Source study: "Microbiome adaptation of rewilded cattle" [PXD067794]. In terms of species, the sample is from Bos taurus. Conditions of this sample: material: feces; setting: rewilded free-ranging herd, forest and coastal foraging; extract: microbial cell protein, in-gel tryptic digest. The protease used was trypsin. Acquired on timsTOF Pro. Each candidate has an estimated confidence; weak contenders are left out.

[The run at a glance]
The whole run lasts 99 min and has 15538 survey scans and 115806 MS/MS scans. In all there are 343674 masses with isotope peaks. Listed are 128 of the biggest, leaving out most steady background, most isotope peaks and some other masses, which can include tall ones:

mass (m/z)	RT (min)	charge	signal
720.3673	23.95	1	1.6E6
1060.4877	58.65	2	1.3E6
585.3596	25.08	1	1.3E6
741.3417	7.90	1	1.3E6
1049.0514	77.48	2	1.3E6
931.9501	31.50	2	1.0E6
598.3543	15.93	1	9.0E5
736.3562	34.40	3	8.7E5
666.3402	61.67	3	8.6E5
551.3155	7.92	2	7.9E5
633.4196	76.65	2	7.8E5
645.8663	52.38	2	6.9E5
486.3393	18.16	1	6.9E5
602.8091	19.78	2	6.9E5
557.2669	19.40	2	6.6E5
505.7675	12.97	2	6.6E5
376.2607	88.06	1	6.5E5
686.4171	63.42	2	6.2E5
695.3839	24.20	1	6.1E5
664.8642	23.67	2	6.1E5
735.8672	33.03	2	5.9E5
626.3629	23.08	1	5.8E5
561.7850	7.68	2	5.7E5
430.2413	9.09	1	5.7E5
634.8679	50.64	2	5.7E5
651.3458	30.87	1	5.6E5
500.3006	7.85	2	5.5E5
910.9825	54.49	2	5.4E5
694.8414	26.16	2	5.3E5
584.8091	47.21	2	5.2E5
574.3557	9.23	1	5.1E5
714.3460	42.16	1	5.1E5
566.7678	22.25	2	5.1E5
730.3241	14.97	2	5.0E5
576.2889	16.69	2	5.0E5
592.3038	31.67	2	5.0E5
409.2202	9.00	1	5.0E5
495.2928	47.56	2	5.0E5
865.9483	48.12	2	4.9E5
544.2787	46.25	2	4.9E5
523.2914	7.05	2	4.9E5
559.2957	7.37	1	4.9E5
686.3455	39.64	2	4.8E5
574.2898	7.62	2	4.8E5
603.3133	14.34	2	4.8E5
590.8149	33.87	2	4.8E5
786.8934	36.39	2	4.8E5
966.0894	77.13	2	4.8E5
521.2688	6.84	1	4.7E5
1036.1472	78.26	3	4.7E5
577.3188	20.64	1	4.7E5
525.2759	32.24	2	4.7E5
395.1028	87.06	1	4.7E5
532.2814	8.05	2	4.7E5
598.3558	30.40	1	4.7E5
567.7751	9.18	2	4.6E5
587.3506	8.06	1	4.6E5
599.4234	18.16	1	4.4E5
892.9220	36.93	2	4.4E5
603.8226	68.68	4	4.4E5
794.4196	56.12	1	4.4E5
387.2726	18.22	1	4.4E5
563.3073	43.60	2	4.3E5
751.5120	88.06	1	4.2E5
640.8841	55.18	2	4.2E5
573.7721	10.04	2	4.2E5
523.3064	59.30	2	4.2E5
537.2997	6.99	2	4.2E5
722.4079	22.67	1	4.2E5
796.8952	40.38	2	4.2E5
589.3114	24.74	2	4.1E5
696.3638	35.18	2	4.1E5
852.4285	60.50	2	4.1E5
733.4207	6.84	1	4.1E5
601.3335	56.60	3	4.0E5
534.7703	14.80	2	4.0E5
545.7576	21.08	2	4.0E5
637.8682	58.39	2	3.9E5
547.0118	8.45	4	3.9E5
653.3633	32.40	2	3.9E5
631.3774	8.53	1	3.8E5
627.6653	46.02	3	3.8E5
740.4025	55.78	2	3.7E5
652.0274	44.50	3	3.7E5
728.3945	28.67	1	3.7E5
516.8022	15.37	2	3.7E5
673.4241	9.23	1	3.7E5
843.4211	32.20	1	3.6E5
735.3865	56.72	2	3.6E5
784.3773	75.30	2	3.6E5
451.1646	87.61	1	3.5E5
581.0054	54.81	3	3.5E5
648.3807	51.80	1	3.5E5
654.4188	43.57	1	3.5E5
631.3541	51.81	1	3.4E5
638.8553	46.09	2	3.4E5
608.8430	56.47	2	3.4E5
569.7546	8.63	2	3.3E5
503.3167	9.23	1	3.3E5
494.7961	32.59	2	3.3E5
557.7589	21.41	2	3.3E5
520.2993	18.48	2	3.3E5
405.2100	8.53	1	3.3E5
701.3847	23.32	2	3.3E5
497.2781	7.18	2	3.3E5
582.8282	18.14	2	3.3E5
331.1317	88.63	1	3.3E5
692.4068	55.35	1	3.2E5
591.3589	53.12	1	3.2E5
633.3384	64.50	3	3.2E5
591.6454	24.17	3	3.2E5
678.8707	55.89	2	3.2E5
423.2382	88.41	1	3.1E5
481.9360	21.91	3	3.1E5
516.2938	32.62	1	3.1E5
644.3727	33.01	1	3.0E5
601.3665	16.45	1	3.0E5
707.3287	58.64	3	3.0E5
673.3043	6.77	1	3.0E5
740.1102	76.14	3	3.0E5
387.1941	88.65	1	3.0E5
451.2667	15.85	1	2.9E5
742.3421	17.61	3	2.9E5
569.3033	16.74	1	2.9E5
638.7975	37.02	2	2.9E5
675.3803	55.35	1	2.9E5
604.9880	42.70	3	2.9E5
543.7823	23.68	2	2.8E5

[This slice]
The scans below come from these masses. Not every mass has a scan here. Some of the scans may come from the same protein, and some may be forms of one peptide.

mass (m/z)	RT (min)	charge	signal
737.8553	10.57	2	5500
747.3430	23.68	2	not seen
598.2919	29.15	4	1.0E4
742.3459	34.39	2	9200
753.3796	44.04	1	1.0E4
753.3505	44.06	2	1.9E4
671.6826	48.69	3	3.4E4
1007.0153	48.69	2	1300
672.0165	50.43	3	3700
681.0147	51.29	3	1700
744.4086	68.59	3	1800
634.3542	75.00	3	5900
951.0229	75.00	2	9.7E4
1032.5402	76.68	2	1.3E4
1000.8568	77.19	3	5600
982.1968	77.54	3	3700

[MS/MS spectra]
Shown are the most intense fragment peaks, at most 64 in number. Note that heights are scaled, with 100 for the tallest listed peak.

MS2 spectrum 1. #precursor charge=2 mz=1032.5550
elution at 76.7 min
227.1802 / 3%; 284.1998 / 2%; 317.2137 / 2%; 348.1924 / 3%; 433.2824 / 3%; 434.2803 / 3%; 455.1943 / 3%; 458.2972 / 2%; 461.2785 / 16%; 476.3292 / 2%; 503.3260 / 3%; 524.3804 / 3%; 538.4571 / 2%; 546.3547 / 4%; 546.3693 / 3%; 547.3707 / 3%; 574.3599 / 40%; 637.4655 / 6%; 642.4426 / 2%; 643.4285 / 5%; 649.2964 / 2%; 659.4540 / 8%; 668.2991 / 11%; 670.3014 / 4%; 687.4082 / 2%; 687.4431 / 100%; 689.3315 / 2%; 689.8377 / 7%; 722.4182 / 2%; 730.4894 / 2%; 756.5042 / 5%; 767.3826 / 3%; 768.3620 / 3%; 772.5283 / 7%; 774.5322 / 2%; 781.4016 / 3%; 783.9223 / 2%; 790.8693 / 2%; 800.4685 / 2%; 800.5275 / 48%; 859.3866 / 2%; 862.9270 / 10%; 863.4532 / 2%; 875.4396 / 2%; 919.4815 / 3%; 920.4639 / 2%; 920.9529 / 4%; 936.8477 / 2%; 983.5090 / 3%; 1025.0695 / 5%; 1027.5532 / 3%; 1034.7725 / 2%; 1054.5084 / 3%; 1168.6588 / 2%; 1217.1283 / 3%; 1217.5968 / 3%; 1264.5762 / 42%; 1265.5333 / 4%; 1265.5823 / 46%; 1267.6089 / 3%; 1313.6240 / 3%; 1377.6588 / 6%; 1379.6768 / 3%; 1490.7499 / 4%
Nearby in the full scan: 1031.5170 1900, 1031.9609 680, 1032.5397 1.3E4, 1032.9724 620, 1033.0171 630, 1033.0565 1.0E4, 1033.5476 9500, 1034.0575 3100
Peak identities: {"y6": 668.2991, "y12": 1264.5762, "y13": 1377.6588, "y13++": 689.3315, "y14": 1490.7499, "y15++": 781.4016, "y16++": 862.9270, "y17++": 919.4815, "b4": 503.3260, "b5": 574.3599, "b6": 687.4431, "b7": 800.5275, "a7": 772.5283, "int. IYA": 348.1924, "int. LIYA": 461.2785, "y12 13C": 1265.5823}
Likeliest peptide: LLIYAILPDGEVVGDSARY
How sure: very likely, 90%

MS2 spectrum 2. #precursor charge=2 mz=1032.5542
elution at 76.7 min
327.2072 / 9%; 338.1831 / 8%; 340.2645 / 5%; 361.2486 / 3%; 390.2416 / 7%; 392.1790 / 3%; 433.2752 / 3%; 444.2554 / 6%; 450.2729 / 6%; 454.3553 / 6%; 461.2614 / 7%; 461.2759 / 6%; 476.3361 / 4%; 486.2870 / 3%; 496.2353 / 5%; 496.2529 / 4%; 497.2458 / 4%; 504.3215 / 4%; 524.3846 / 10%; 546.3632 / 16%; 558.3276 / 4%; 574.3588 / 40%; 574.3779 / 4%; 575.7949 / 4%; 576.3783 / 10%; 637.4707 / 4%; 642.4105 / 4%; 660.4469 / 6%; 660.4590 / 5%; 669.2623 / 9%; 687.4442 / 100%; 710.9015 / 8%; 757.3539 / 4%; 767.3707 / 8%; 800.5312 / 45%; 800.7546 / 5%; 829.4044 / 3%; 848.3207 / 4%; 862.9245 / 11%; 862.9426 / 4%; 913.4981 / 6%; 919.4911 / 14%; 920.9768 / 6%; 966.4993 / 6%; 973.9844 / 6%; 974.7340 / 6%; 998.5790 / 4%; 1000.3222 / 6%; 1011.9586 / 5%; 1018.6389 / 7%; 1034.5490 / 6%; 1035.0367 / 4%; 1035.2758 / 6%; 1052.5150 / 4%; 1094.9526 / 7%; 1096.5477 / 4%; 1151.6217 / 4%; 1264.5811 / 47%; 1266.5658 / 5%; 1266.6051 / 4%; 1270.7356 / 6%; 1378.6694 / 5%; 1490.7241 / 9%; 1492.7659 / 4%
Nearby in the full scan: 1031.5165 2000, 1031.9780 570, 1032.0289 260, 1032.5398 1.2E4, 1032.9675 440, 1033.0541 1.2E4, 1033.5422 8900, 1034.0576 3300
Same precursor as scan 1 and at about the same time. Recurring here: that scan's b5, b6, b7, y12 and y16++.
Peak identities: {"y2": 338.1831, "y4": 496.2529, "y7": 767.3707, "y10": 1052.5150, "y12": 1264.5811, "y16++": 862.9245, "b3": 340.2645, "b5": 574.3588, "b6": 687.4442, "b7": 800.5312, "a5": 546.3632, "int. LIY": 390.2416, "int. LIYA": 461.2759}
Likeliest peptide: LLIYAILPDGEVVGDSARY
How sure: likely, 70%

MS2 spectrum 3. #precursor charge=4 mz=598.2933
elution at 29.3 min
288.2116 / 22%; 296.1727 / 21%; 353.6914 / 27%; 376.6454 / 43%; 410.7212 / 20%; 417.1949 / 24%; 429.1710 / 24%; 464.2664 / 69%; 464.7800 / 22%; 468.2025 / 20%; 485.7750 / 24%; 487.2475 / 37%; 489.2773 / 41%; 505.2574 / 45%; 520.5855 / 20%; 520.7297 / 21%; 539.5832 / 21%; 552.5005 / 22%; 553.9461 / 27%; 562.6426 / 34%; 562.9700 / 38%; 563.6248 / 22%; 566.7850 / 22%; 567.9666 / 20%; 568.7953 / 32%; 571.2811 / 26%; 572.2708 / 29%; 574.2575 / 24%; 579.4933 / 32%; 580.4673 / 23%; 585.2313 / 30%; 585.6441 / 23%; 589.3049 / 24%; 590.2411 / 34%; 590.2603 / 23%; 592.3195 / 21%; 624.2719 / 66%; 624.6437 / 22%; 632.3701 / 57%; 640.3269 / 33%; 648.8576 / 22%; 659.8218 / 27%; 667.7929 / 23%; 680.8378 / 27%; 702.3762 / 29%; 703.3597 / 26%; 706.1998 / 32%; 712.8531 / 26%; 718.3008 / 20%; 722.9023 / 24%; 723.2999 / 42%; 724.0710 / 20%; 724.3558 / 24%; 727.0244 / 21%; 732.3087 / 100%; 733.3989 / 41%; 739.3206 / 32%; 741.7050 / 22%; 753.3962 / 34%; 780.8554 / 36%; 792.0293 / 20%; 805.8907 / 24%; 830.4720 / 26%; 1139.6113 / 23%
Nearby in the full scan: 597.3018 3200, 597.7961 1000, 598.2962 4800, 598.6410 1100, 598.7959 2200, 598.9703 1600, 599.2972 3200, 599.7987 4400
Peak identities: {"y5": 632.3701, "y7": 830.4720, "y8++": 464.2664, "b10++": 624.2719, "b11++": 667.7929, "b12++": 732.3087, "b12-H2O++": 723.2999}
Likeliest peptide: NRDFVHFDDTSEPPTETVRK
How sure: very likely, 90%

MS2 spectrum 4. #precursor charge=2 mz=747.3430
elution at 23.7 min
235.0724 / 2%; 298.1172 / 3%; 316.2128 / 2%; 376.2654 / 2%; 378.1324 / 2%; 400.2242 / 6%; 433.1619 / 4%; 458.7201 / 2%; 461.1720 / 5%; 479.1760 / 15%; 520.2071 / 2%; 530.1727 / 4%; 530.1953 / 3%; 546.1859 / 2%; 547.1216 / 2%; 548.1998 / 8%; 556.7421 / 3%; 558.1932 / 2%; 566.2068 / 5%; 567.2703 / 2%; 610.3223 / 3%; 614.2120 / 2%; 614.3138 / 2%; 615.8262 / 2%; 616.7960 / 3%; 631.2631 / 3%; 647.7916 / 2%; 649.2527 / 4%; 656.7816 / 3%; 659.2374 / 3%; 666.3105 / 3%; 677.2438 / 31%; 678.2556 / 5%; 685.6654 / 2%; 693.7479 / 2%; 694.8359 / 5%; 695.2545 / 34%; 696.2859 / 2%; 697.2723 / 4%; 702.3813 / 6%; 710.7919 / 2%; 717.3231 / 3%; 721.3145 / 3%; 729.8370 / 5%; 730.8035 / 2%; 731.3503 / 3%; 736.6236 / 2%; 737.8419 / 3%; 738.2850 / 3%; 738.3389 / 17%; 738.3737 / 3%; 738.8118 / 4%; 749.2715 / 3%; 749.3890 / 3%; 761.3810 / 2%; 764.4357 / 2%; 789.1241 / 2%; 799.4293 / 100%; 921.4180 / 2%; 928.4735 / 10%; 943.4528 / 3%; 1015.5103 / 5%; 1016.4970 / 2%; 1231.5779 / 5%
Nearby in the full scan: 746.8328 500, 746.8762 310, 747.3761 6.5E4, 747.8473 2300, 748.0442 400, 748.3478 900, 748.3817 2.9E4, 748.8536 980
Peak identities: {"y6": 702.3813, "y7": 799.4293, "y7++": 400.2242, "y8": 928.4735, "y9": 1015.5103, "y11": 1231.5779, "b3": 378.1324, "b4": 479.1760, "b5": 566.2068, "b6": 695.2545, "b4-H2O": 461.1720, "b5-H2O": 548.1998, "b6-H2O": 677.2438, "precursor-H2O++": 738.3389}
Likeliest peptide: FDDTSEPPTETVR
How sure: near certain, 99%

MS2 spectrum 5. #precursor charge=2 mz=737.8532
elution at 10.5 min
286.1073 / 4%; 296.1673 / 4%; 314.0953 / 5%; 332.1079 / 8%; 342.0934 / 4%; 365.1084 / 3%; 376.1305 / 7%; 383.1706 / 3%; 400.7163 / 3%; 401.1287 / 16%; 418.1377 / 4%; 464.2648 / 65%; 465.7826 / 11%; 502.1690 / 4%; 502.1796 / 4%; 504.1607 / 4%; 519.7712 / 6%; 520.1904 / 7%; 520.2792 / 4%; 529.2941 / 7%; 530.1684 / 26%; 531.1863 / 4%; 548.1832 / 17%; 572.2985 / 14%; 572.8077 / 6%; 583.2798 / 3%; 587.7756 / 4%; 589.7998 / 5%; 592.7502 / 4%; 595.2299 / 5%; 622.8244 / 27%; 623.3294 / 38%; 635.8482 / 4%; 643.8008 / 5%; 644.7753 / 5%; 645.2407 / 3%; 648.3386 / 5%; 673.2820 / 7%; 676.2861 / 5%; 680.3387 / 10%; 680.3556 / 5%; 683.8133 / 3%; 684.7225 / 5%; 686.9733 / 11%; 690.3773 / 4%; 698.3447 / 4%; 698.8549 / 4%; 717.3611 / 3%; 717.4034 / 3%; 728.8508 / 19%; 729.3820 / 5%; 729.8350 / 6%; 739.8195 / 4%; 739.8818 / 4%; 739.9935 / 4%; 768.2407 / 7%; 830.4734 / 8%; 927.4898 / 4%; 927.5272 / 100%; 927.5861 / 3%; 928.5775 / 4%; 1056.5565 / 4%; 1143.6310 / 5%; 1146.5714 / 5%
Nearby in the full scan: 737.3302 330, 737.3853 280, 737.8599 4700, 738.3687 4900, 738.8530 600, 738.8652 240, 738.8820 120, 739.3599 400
Peak identities: {"y7": 830.4734, "y8": 927.5272, "y8++": 464.2648, "y9": 1056.5565, "y10++": 572.2985, "y11++": 622.8244, "y12++": 680.3387, "b3": 332.1079, "b5": 548.1832, "b6": 645.2407, "y9-NH3++": 520.2792, "b3-H2O": 314.0953, "b4-H2O": 401.1287, "b5-H2O": 530.1684, "a5": 520.1904, "precursor-H2O++": 728.8508, "y11++ 13C": 623.3294}
Likeliest peptide: DDTSEPPTETVRK
How sure: near certain, 99%

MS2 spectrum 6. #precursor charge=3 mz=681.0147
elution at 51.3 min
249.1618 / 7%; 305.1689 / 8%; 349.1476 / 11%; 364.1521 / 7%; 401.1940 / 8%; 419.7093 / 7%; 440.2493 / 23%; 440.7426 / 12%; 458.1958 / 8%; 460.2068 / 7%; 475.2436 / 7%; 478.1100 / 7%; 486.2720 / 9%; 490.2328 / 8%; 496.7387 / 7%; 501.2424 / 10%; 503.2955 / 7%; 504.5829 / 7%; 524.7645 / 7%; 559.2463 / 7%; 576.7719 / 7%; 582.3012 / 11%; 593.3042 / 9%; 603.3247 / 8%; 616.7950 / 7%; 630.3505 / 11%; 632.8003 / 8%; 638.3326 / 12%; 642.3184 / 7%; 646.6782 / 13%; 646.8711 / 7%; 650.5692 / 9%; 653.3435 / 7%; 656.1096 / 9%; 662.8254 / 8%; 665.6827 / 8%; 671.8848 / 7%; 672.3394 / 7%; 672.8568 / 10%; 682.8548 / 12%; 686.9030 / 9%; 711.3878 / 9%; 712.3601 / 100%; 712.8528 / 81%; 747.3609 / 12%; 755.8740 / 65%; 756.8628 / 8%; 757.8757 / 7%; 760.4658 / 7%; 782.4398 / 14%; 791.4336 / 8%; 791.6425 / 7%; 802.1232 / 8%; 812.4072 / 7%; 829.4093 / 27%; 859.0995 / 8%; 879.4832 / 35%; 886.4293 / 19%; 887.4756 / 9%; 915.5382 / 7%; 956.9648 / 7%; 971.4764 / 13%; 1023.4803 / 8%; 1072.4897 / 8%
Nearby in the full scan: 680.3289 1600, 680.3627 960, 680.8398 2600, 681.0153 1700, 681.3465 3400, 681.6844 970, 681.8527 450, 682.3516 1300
Peak identities: {"y6": 711.3878, "y7": 782.4398, "y8": 879.4832, "y8++": 440.2493, "y13++": 712.3601, "y14++": 755.8740, "y15++": 829.4093, "y16++": 886.4293, "y18++": 971.4764, "y14-NH3++": 747.3609}
Likeliest peptide: VGLNFSPGQS(fo)FPASQAHLR
How sure: long shot, 35%

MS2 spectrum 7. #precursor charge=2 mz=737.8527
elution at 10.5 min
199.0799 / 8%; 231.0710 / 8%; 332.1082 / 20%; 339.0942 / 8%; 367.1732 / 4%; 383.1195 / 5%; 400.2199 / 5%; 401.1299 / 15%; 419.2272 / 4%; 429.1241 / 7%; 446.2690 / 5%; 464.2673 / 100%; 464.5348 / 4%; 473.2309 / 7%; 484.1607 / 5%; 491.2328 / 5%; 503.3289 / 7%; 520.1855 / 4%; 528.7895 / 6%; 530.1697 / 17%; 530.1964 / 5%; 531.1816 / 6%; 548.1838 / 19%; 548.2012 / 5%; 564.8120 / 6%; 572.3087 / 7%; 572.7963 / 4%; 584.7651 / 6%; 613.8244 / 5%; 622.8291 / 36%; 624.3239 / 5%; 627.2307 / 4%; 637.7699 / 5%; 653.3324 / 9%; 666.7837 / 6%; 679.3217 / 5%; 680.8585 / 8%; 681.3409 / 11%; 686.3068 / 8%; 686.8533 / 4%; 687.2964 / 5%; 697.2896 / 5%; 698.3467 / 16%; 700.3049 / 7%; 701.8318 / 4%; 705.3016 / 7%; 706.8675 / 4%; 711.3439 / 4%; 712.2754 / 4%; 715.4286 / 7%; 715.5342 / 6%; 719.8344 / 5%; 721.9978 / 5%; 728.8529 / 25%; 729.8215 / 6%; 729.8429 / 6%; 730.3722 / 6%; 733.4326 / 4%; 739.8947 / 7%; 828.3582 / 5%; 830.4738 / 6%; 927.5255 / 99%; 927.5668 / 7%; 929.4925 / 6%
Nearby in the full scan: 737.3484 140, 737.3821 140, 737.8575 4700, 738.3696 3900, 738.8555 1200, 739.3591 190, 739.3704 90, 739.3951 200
Same precursor as scan 5 and at about the same time. Shared peaks include that scan's b3, b5, y7, y8, y8++, y10++ and y11++.
Peak identities: {"y4": 503.3289, "y7": 830.4738, "y8": 927.5255, "y8++": 464.2673, "y9++": 528.7895, "y10++": 572.3087, "y11++": 622.8291, "b3": 332.1082, "b5": 548.1838, "y11-H2O++": 613.8244, "b4-H2O": 401.1299, "b5-H2O": 530.1697, "b6-H2O": 627.2307, "a5": 520.1855, "precursor-H2O++": 728.8529}
Likeliest peptide: DDTSEPPTETVRK
How sure: near certain, 99%

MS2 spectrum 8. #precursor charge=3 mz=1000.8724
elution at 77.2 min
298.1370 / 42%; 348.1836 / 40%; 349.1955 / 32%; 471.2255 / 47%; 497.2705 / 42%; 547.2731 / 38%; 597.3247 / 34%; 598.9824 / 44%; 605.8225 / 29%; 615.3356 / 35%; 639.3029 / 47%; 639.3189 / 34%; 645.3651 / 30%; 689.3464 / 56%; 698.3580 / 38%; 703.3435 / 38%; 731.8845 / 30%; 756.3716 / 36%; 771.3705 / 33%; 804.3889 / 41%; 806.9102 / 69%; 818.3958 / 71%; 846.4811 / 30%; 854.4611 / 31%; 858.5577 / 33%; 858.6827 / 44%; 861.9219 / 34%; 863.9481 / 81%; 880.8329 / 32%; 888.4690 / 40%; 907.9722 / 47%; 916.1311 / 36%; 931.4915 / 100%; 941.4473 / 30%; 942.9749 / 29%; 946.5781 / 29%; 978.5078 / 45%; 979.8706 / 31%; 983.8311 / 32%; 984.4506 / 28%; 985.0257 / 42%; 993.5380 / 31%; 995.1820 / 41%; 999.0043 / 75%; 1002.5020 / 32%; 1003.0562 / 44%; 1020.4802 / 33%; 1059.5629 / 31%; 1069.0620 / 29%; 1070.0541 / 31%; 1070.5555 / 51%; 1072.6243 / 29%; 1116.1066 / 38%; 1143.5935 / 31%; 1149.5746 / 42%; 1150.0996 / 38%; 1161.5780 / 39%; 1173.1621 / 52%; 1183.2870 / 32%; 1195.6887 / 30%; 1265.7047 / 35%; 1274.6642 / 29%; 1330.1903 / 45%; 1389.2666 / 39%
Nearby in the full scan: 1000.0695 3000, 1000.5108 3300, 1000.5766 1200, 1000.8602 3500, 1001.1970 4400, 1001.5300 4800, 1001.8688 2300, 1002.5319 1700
Peak identities: {"y19++": 1059.5629, "y20++": 1116.1066, "y23++": 1265.7047, "b4": 471.2255, "b14++": 806.9102, "b6-H2O": 639.3029, "b12-NH3++": 698.3580, "b20-H2O++": 1069.0620, "precursor-NH3+++": 995.1820}
Likeliest peptide: (cam)-AVDQSVLLM(ox)RPEAELSAATVYNLLPVK
How sure: long shot, 35%

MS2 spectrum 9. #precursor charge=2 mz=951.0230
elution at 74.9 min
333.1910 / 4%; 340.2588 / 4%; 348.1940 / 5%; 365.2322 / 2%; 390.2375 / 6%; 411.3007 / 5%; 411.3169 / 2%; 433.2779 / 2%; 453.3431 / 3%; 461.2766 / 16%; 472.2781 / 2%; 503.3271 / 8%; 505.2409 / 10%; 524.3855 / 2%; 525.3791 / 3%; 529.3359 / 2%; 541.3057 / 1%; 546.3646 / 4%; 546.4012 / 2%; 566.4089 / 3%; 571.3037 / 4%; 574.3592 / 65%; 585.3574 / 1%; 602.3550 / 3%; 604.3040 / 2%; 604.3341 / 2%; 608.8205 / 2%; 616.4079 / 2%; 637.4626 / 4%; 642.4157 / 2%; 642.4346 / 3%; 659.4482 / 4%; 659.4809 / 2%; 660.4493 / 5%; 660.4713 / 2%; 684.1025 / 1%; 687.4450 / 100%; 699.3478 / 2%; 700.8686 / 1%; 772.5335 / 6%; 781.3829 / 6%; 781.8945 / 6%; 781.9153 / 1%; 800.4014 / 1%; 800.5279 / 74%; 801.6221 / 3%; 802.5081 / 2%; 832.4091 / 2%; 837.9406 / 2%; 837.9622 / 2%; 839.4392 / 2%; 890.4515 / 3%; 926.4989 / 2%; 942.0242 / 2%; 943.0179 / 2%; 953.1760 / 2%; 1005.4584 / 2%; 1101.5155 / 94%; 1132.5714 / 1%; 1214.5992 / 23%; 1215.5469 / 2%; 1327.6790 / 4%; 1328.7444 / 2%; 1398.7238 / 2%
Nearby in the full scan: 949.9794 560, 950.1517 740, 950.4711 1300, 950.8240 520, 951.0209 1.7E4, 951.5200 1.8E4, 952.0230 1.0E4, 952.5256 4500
Against scan 1, this peptide measures about 163.06 Da lighter. The peaks in common include scan 1's b4, b5, b6 and b7. Shifted by that mass, divided by the ion's charge: that scan's y6 to 505.2409 (y5 here), y12 to 1101.5155 (y11 here), y13 to 1214.5992 (y12 here), y14 to 1327.6790 (y13 here), y16++ to 781.3829 (y15++ here).
Peak identities: {"y3": 333.1910, "y5": 505.2409, "y6": 604.3040, "y8": 832.4091, "y11": 1101.5155, "y12": 1214.5992, "y13": 1327.6790, "y14": 1398.7238, "y15++": 781.3829, "y16++": 837.9406, "b3": 340.2588, "b4": 503.3271, "b5": 574.3592, "b6": 687.4450, "b7": 800.5279, "a5": 546.3646, "a6": 659.4482, "a7": 772.5335, "precursor-H2O++": 942.0242, "int. IYA": 348.1940, "int. LIY": 390.2375, "int. LIYA": 461.2766}
Likeliest peptide: LLIYAILPDGEVVGDSAR
How sure: near certain, 99%

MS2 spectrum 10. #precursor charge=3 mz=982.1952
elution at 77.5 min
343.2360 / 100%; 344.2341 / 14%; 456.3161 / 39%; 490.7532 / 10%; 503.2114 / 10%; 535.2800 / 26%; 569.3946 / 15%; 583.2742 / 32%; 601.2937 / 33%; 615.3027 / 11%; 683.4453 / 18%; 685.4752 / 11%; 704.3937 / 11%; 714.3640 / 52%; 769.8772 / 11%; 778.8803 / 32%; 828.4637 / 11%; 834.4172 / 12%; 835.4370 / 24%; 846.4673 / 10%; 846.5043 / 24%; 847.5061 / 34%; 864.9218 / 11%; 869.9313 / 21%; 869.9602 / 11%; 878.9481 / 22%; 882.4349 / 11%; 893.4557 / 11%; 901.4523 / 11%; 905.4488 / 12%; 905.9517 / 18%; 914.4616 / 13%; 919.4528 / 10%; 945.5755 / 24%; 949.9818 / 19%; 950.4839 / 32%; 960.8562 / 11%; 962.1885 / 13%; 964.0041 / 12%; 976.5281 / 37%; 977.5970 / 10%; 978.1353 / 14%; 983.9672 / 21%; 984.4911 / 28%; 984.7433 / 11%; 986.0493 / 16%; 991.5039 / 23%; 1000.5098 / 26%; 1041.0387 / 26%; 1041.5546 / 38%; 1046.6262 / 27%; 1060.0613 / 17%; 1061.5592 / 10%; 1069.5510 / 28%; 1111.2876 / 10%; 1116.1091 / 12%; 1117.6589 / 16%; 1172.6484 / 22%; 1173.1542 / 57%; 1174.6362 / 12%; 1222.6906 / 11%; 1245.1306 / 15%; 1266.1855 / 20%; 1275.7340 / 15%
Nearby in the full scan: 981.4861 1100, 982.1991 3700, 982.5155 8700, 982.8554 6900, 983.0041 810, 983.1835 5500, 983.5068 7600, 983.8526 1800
Peak identities: {"y3": 343.2360, "y4": 456.3161, "y5": 569.3946, "y6": 683.4453, "y7": 846.5043, "y8": 945.5755, "y9": 1046.6262, "y10": 1117.6589, "y12": 1275.7340, "y18++": 986.0493, "y20++": 1116.1091, "y21++": 1172.6484, "b7": 714.3640, "b14++": 778.8803, "b15++": 835.4370, "b16++": 878.9481, "b17++": 914.4616, "b18++": 949.9818, "b19++": 1000.5098, "b23++": 1245.1306, "b6-H2O": 583.2742, "b14-H2O++": 769.8772, "b16-H2O++": 869.9313, "b17-H2O++": 905.4488, "b17-NH3++": 905.9517, "b19-H2O++": 991.5039, "b20-H2O++": 1041.0387, "precursor-CH4SO+++": 960.8562, "precursor-NH3+++": 976.5281, "b18++ 13C": 950.4839, "y21++ 13C": 1173.1542}
Likeliest peptide: AVDQ(deam)SVLLM(ox)RPEAELSAATVYNLLPVK
How sure: likely, 70%

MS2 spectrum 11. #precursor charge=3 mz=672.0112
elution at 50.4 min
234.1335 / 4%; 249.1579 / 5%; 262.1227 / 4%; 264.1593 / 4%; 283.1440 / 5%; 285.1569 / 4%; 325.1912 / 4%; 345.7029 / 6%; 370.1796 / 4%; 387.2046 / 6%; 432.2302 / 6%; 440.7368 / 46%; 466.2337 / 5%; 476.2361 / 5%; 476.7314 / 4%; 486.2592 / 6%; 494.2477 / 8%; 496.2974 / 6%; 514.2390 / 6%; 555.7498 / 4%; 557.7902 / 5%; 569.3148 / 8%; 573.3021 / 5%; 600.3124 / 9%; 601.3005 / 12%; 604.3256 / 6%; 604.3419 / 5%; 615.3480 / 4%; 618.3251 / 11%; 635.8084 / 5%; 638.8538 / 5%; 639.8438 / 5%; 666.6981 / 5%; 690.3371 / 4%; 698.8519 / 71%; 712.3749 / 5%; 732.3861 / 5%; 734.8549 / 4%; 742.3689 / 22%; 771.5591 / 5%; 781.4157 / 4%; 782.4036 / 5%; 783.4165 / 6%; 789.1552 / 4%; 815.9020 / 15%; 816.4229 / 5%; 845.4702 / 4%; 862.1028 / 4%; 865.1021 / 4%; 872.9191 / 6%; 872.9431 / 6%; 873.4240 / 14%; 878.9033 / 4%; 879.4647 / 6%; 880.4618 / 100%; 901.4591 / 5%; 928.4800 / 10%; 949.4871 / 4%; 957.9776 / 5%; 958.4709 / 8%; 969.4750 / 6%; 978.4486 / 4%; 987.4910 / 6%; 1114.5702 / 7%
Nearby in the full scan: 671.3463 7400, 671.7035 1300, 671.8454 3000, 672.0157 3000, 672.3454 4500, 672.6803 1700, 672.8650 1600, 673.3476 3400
Peak identities: {"y4": 496.2974, "y6": 712.3749, "y7": 783.4165, "y8": 880.4618, "y8++": 440.7368, "y10": 1114.5702, "y10++": 557.7902, "y13++": 698.8519, "y14++": 742.3689, "y15++": 815.9020, "y16++": 872.9191, "y18++": 957.9776, "b6": 618.3251, "b10": 987.4910, "y13-NH3++": 690.3371, "b6-H2O": 600.3124, "b6-NH3": 601.3005, "b10-H2O": 969.4750, "int. GLN": 285.1569, "y18++ 13C": 958.4709}
Likeliest peptide: VGLNFSPGQSFPASQ(deam)AHLR
How sure: very likely, 95%

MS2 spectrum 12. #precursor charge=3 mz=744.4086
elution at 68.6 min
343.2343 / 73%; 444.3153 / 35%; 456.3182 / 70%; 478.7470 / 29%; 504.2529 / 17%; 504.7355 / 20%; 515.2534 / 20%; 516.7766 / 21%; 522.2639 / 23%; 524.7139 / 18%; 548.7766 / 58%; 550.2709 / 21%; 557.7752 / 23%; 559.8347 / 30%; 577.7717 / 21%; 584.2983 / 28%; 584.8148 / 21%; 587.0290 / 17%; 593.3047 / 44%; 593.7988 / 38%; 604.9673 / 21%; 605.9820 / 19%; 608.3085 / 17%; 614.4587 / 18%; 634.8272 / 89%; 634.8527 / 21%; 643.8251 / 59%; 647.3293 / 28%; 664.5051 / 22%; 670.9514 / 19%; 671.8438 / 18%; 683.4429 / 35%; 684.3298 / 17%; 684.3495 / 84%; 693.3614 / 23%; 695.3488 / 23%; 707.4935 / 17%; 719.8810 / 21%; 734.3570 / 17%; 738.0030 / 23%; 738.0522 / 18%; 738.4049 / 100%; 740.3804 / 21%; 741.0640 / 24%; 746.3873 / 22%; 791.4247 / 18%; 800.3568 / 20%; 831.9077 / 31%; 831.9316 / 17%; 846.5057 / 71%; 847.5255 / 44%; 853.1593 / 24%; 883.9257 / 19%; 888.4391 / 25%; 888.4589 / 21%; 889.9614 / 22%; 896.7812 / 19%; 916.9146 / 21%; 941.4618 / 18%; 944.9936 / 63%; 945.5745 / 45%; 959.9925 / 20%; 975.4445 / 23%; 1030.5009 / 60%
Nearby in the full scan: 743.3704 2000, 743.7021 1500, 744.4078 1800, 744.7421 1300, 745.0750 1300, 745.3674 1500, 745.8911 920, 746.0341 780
Peak identities: {"y3": 343.2343, "y4": 456.3182, "y6": 683.4429, "y7": 846.5057, "y8": 945.5745, "b8++": 478.7470, "b9++": 522.2639, "b10++": 557.7752, "b11++": 593.3047, "b12++": 643.8251, "b13++": 693.3614, "b15++": 831.9077, "b16++": 888.4589, "b17++": 944.9936, "b10-H2O++": 548.7766, "b11-H2O++": 584.2983, "b12-H2O++": 634.8272, "b13-H2O++": 684.3495, "precursor-H2O+++": 738.4049}
Likeliest peptide: LM(ox)RPEAELSAATVYNLLPVK
How sure: very likely, 90%
Alternatives: LMRP(ox)EAELSAATVYNLLPVK [long shot, 5%]

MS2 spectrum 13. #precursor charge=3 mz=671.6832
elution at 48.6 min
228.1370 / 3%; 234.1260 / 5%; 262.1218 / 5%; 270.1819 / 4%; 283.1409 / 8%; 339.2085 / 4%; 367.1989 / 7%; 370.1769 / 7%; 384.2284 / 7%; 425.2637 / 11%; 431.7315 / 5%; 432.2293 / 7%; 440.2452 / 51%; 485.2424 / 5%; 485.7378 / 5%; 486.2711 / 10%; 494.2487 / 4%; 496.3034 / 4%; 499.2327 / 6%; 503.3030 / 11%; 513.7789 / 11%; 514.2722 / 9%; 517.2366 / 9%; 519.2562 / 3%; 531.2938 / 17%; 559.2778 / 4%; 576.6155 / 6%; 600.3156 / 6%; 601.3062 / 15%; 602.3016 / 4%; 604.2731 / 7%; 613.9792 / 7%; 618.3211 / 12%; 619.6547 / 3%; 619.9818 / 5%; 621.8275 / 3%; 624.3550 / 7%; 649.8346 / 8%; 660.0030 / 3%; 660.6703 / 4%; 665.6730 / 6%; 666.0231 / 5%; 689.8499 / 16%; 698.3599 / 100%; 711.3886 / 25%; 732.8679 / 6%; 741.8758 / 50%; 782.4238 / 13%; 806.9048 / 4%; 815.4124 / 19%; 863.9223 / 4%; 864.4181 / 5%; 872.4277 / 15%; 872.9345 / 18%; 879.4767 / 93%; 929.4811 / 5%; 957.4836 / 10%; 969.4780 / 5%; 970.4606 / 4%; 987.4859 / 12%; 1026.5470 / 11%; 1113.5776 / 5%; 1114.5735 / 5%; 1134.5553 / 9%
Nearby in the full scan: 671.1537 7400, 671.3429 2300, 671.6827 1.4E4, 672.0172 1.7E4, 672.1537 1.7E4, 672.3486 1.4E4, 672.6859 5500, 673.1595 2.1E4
Relative to scan 11, the neutral mass is about 0.98 Da lighter. The peaks in common include that scan's b6, b10 and y4. Moved by the same mass, divided by the ion's charge: scan 11's y6 to 711.3886, y7 to 782.4238, y8 to 879.4767, y8++ to 440.2452, y10 to 1113.5776.
Peak identities: {"y3": 425.2637, "y4": 496.3034, "y5": 624.3550, "y6": 711.3886, "y7": 782.4238, "y8": 879.4767, "y8++": 440.2452, "y9": 1026.5470, "y9++": 513.7789, "y10": 1113.5776, "y12++": 649.8346, "y13++": 698.3599, "y14++": 741.8758, "y15++": 815.4124, "y16++": 872.4277, "y17+++": 619.6547, "y18++": 957.4836, "b3": 270.1819, "b4": 384.2284, "b5": 531.2938, "b6": 618.3211, "b10": 987.4859, "b11": 1134.5553, "y8-NH3++": 431.7315, "y13-NH3++": 689.8499, "y14-H2O++": 732.8679, "y15-NH3++": 806.9048, "y16-NH3++": 863.9223, "b4-NH3": 367.1989, "b5-NH3": 514.2722, "b6-H2O": 600.3156, "b6-NH3": 601.3062, "b10-H2O": 969.4780, "b10-NH3": 970.4606, "precursor-H2O+++": 665.6730, "int. PGQ": 283.1409, "int. PGQSF": 517.2366, "y16-NH3++ 13C": 864.4181, "y16++ 13C": 872.9345, "y10 13C": 1114.5735}
Likeliest peptide: VGLNFSPGQSFPASQAHLR
How sure: near certain, 99%

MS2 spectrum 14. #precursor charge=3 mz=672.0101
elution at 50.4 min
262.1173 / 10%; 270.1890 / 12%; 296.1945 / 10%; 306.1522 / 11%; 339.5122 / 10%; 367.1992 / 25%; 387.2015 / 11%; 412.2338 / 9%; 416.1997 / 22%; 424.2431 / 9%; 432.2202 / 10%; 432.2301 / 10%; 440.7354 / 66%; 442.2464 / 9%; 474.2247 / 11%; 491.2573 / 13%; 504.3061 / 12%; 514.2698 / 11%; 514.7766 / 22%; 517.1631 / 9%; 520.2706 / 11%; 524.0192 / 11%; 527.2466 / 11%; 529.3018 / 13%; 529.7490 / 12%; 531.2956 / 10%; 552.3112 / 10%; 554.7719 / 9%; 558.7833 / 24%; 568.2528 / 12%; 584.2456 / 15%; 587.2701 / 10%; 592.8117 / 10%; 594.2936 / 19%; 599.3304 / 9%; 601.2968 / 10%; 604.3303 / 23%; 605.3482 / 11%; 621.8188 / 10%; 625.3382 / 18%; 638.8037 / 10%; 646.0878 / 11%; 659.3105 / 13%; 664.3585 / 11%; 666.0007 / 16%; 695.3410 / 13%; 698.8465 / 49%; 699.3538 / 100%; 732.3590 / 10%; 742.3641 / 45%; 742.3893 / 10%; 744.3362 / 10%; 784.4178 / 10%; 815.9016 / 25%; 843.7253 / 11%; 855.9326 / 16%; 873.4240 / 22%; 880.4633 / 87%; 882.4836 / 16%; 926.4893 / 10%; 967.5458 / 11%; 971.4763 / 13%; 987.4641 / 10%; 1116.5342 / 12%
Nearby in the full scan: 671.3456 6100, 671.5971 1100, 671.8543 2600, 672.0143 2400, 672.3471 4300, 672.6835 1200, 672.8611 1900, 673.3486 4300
Same precursor as scan 11 and at about the same time. The peaks in common include that scan's y8, y8++, y13++, y14++ and y15++.
Peak identities: {"y5": 625.3382, "y8": 880.4633, "y8++": 440.7354, "y9++": 514.2698, "y11++": 621.8188, "y13++": 698.8465, "y14++": 742.3641, "y15++": 815.9016, "b5": 531.2956, "y6-NH3": 695.3410, "y8-NH3++": 432.2202, "b4-NH3": 367.1992, "b6-NH3": 601.2968, "b11-H2O": 1116.5342, "precursor-H2O+++": 666.0007}
Likeliest peptide: VGLNFSPGQSFPASQ(deam)AHLR
How sure: very likely, 85%

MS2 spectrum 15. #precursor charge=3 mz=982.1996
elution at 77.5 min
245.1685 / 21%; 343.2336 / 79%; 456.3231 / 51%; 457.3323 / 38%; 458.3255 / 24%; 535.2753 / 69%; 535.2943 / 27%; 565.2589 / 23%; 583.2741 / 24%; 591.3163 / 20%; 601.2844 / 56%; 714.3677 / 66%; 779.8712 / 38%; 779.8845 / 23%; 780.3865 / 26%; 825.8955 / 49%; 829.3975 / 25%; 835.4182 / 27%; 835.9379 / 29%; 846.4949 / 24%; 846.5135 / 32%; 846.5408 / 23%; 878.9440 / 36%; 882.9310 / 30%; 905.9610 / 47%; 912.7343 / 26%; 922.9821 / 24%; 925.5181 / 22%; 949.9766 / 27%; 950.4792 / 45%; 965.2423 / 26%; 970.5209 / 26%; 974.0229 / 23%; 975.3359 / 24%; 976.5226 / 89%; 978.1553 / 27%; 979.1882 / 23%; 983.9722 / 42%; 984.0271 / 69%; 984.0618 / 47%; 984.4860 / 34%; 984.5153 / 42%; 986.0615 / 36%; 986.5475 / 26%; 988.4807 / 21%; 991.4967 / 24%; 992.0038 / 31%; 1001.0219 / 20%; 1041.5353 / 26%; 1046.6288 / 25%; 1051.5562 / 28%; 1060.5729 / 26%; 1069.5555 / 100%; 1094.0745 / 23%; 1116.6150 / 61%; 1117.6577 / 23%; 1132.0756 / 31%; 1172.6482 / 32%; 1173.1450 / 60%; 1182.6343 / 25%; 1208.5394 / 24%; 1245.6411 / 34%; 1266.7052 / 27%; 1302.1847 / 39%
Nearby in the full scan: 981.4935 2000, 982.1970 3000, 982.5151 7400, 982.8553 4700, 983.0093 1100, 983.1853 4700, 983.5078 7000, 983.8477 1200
Against scan 12, this peptide measures about 713.37 Da heavier. The peaks in common include that scan's y3, y4 and y7. Shifted by that mass, divided by the ion's charge: scan 12's b8++ to 835.4182 (b15++ here), b9++ to 878.9440 (b16++ here), b11++ to 949.9766 (b18++ here).
Peak identities: {"y3": 343.2336, "y4": 456.3231, "y7": 846.5135, "y9": 1046.6288, "y10": 1117.6577, "y18++": 986.0615, "y21++": 1172.6482, "b6": 601.2844, "b7": 714.3677, "b15++": 835.4182, "b16++": 878.9440, "b18++": 949.9766, "b6-H2O": 583.2741, "b17-NH3++": 905.9610, "b19-H2O++": 991.4967, "b19-NH3++": 992.0038, "b20-NH3++": 1041.5353, "precursor-NH3+++": 976.5226, "b18++ 13C": 950.4792, "y21++ 13C": 1173.1450}
Likeliest peptide: AVDQ(deam)SVLLM(ox)RPEAELSAATVYNLLPVK
How sure: likely, 75%

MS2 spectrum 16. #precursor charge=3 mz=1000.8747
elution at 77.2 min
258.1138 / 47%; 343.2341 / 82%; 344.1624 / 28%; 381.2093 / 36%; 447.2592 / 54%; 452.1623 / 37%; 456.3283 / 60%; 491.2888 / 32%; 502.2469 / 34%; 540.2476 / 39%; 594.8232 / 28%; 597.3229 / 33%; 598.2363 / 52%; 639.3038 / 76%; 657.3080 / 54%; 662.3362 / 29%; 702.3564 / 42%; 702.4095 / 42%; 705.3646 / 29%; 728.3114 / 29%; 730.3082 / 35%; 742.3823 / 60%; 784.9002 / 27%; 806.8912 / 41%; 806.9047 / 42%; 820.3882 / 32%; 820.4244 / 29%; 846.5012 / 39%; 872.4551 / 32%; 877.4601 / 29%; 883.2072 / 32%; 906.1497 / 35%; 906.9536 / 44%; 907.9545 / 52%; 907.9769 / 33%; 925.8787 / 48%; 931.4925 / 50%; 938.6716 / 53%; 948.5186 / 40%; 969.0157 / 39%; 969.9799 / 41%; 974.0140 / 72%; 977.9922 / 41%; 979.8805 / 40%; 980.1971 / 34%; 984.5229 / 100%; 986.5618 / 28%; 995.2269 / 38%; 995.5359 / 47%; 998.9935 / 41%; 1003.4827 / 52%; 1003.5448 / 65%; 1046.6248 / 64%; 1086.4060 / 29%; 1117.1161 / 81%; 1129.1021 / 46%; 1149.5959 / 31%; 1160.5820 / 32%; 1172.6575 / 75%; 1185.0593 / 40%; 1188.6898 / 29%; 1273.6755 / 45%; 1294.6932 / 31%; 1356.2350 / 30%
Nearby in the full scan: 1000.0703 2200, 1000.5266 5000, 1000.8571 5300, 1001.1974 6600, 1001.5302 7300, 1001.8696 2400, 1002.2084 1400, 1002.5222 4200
Peak identities: {"y3": 343.2341, "y7": 846.5012, "y9": 1046.6248, "y11": 1188.6898, "y21++": 1172.6575, "b6": 657.3080, "b13++": 742.3823, "b14++": 806.9047, "b16++": 906.9536, "b18++": 977.9922, "b5-H2O": 540.2476, "b6-H2O": 639.3038}
Likeliest peptide: (cam)-AVDQSVLLM(ox)RPEAELSAATVYNLLPVK
How sure: long shot, 35%

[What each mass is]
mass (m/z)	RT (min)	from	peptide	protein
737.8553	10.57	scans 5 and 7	DDTSEPPTETVRK	A2M
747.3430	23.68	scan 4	FDDTSEPPTETVR	A2M
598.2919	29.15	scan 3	NRDFVHFDDTSEPPTETVRK	A2M
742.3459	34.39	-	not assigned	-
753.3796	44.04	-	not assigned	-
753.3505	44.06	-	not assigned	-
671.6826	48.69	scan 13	VGLNFSPGQSFPASQAHLR	A2M
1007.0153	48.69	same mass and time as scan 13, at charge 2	VGLNFSPGQSFPASQAHLR	A2M
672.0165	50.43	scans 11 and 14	VGLNFSPGQSFPASQ(deam)AHLR	A2M
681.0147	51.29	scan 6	VGLNFSPGQS(fo)FPASQAHLR (only a guess)	A2M, if the peptide is right
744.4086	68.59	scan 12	LM(ox)RPEAELSAATVYNLLPVK (site uncertain)	A2M
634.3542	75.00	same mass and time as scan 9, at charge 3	LLIYAILPDGEVVGDSAR	A2M
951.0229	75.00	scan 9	LLIYAILPDGEVVGDSAR	A2M
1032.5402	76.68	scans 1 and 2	LLIYAILPDGEVVGDSARY	A2M
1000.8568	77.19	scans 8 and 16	(cam)-AVDQSVLLM(ox)RPEAELSAATVYNLLPVK (only a guess)	A2M, if the peptide is right
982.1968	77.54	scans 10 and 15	AVDQ(deam)SVLLM(ox)RPEAELSAATVYNLLPVK (uncertain)	A2M, if the peptide is right

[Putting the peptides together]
- Scans 1, 3, 4, 5, 7, 9, 11, 12, 13 and 14: 7 peptides of Alpha-2-macroglobulin (A2M, Q7SIH1). These scans cover residues 540-558, 568-586, 606-625 and 716-735 of its 1510 residues. Scans 2, 6, 8, 10, 15 and 16 may belong here too.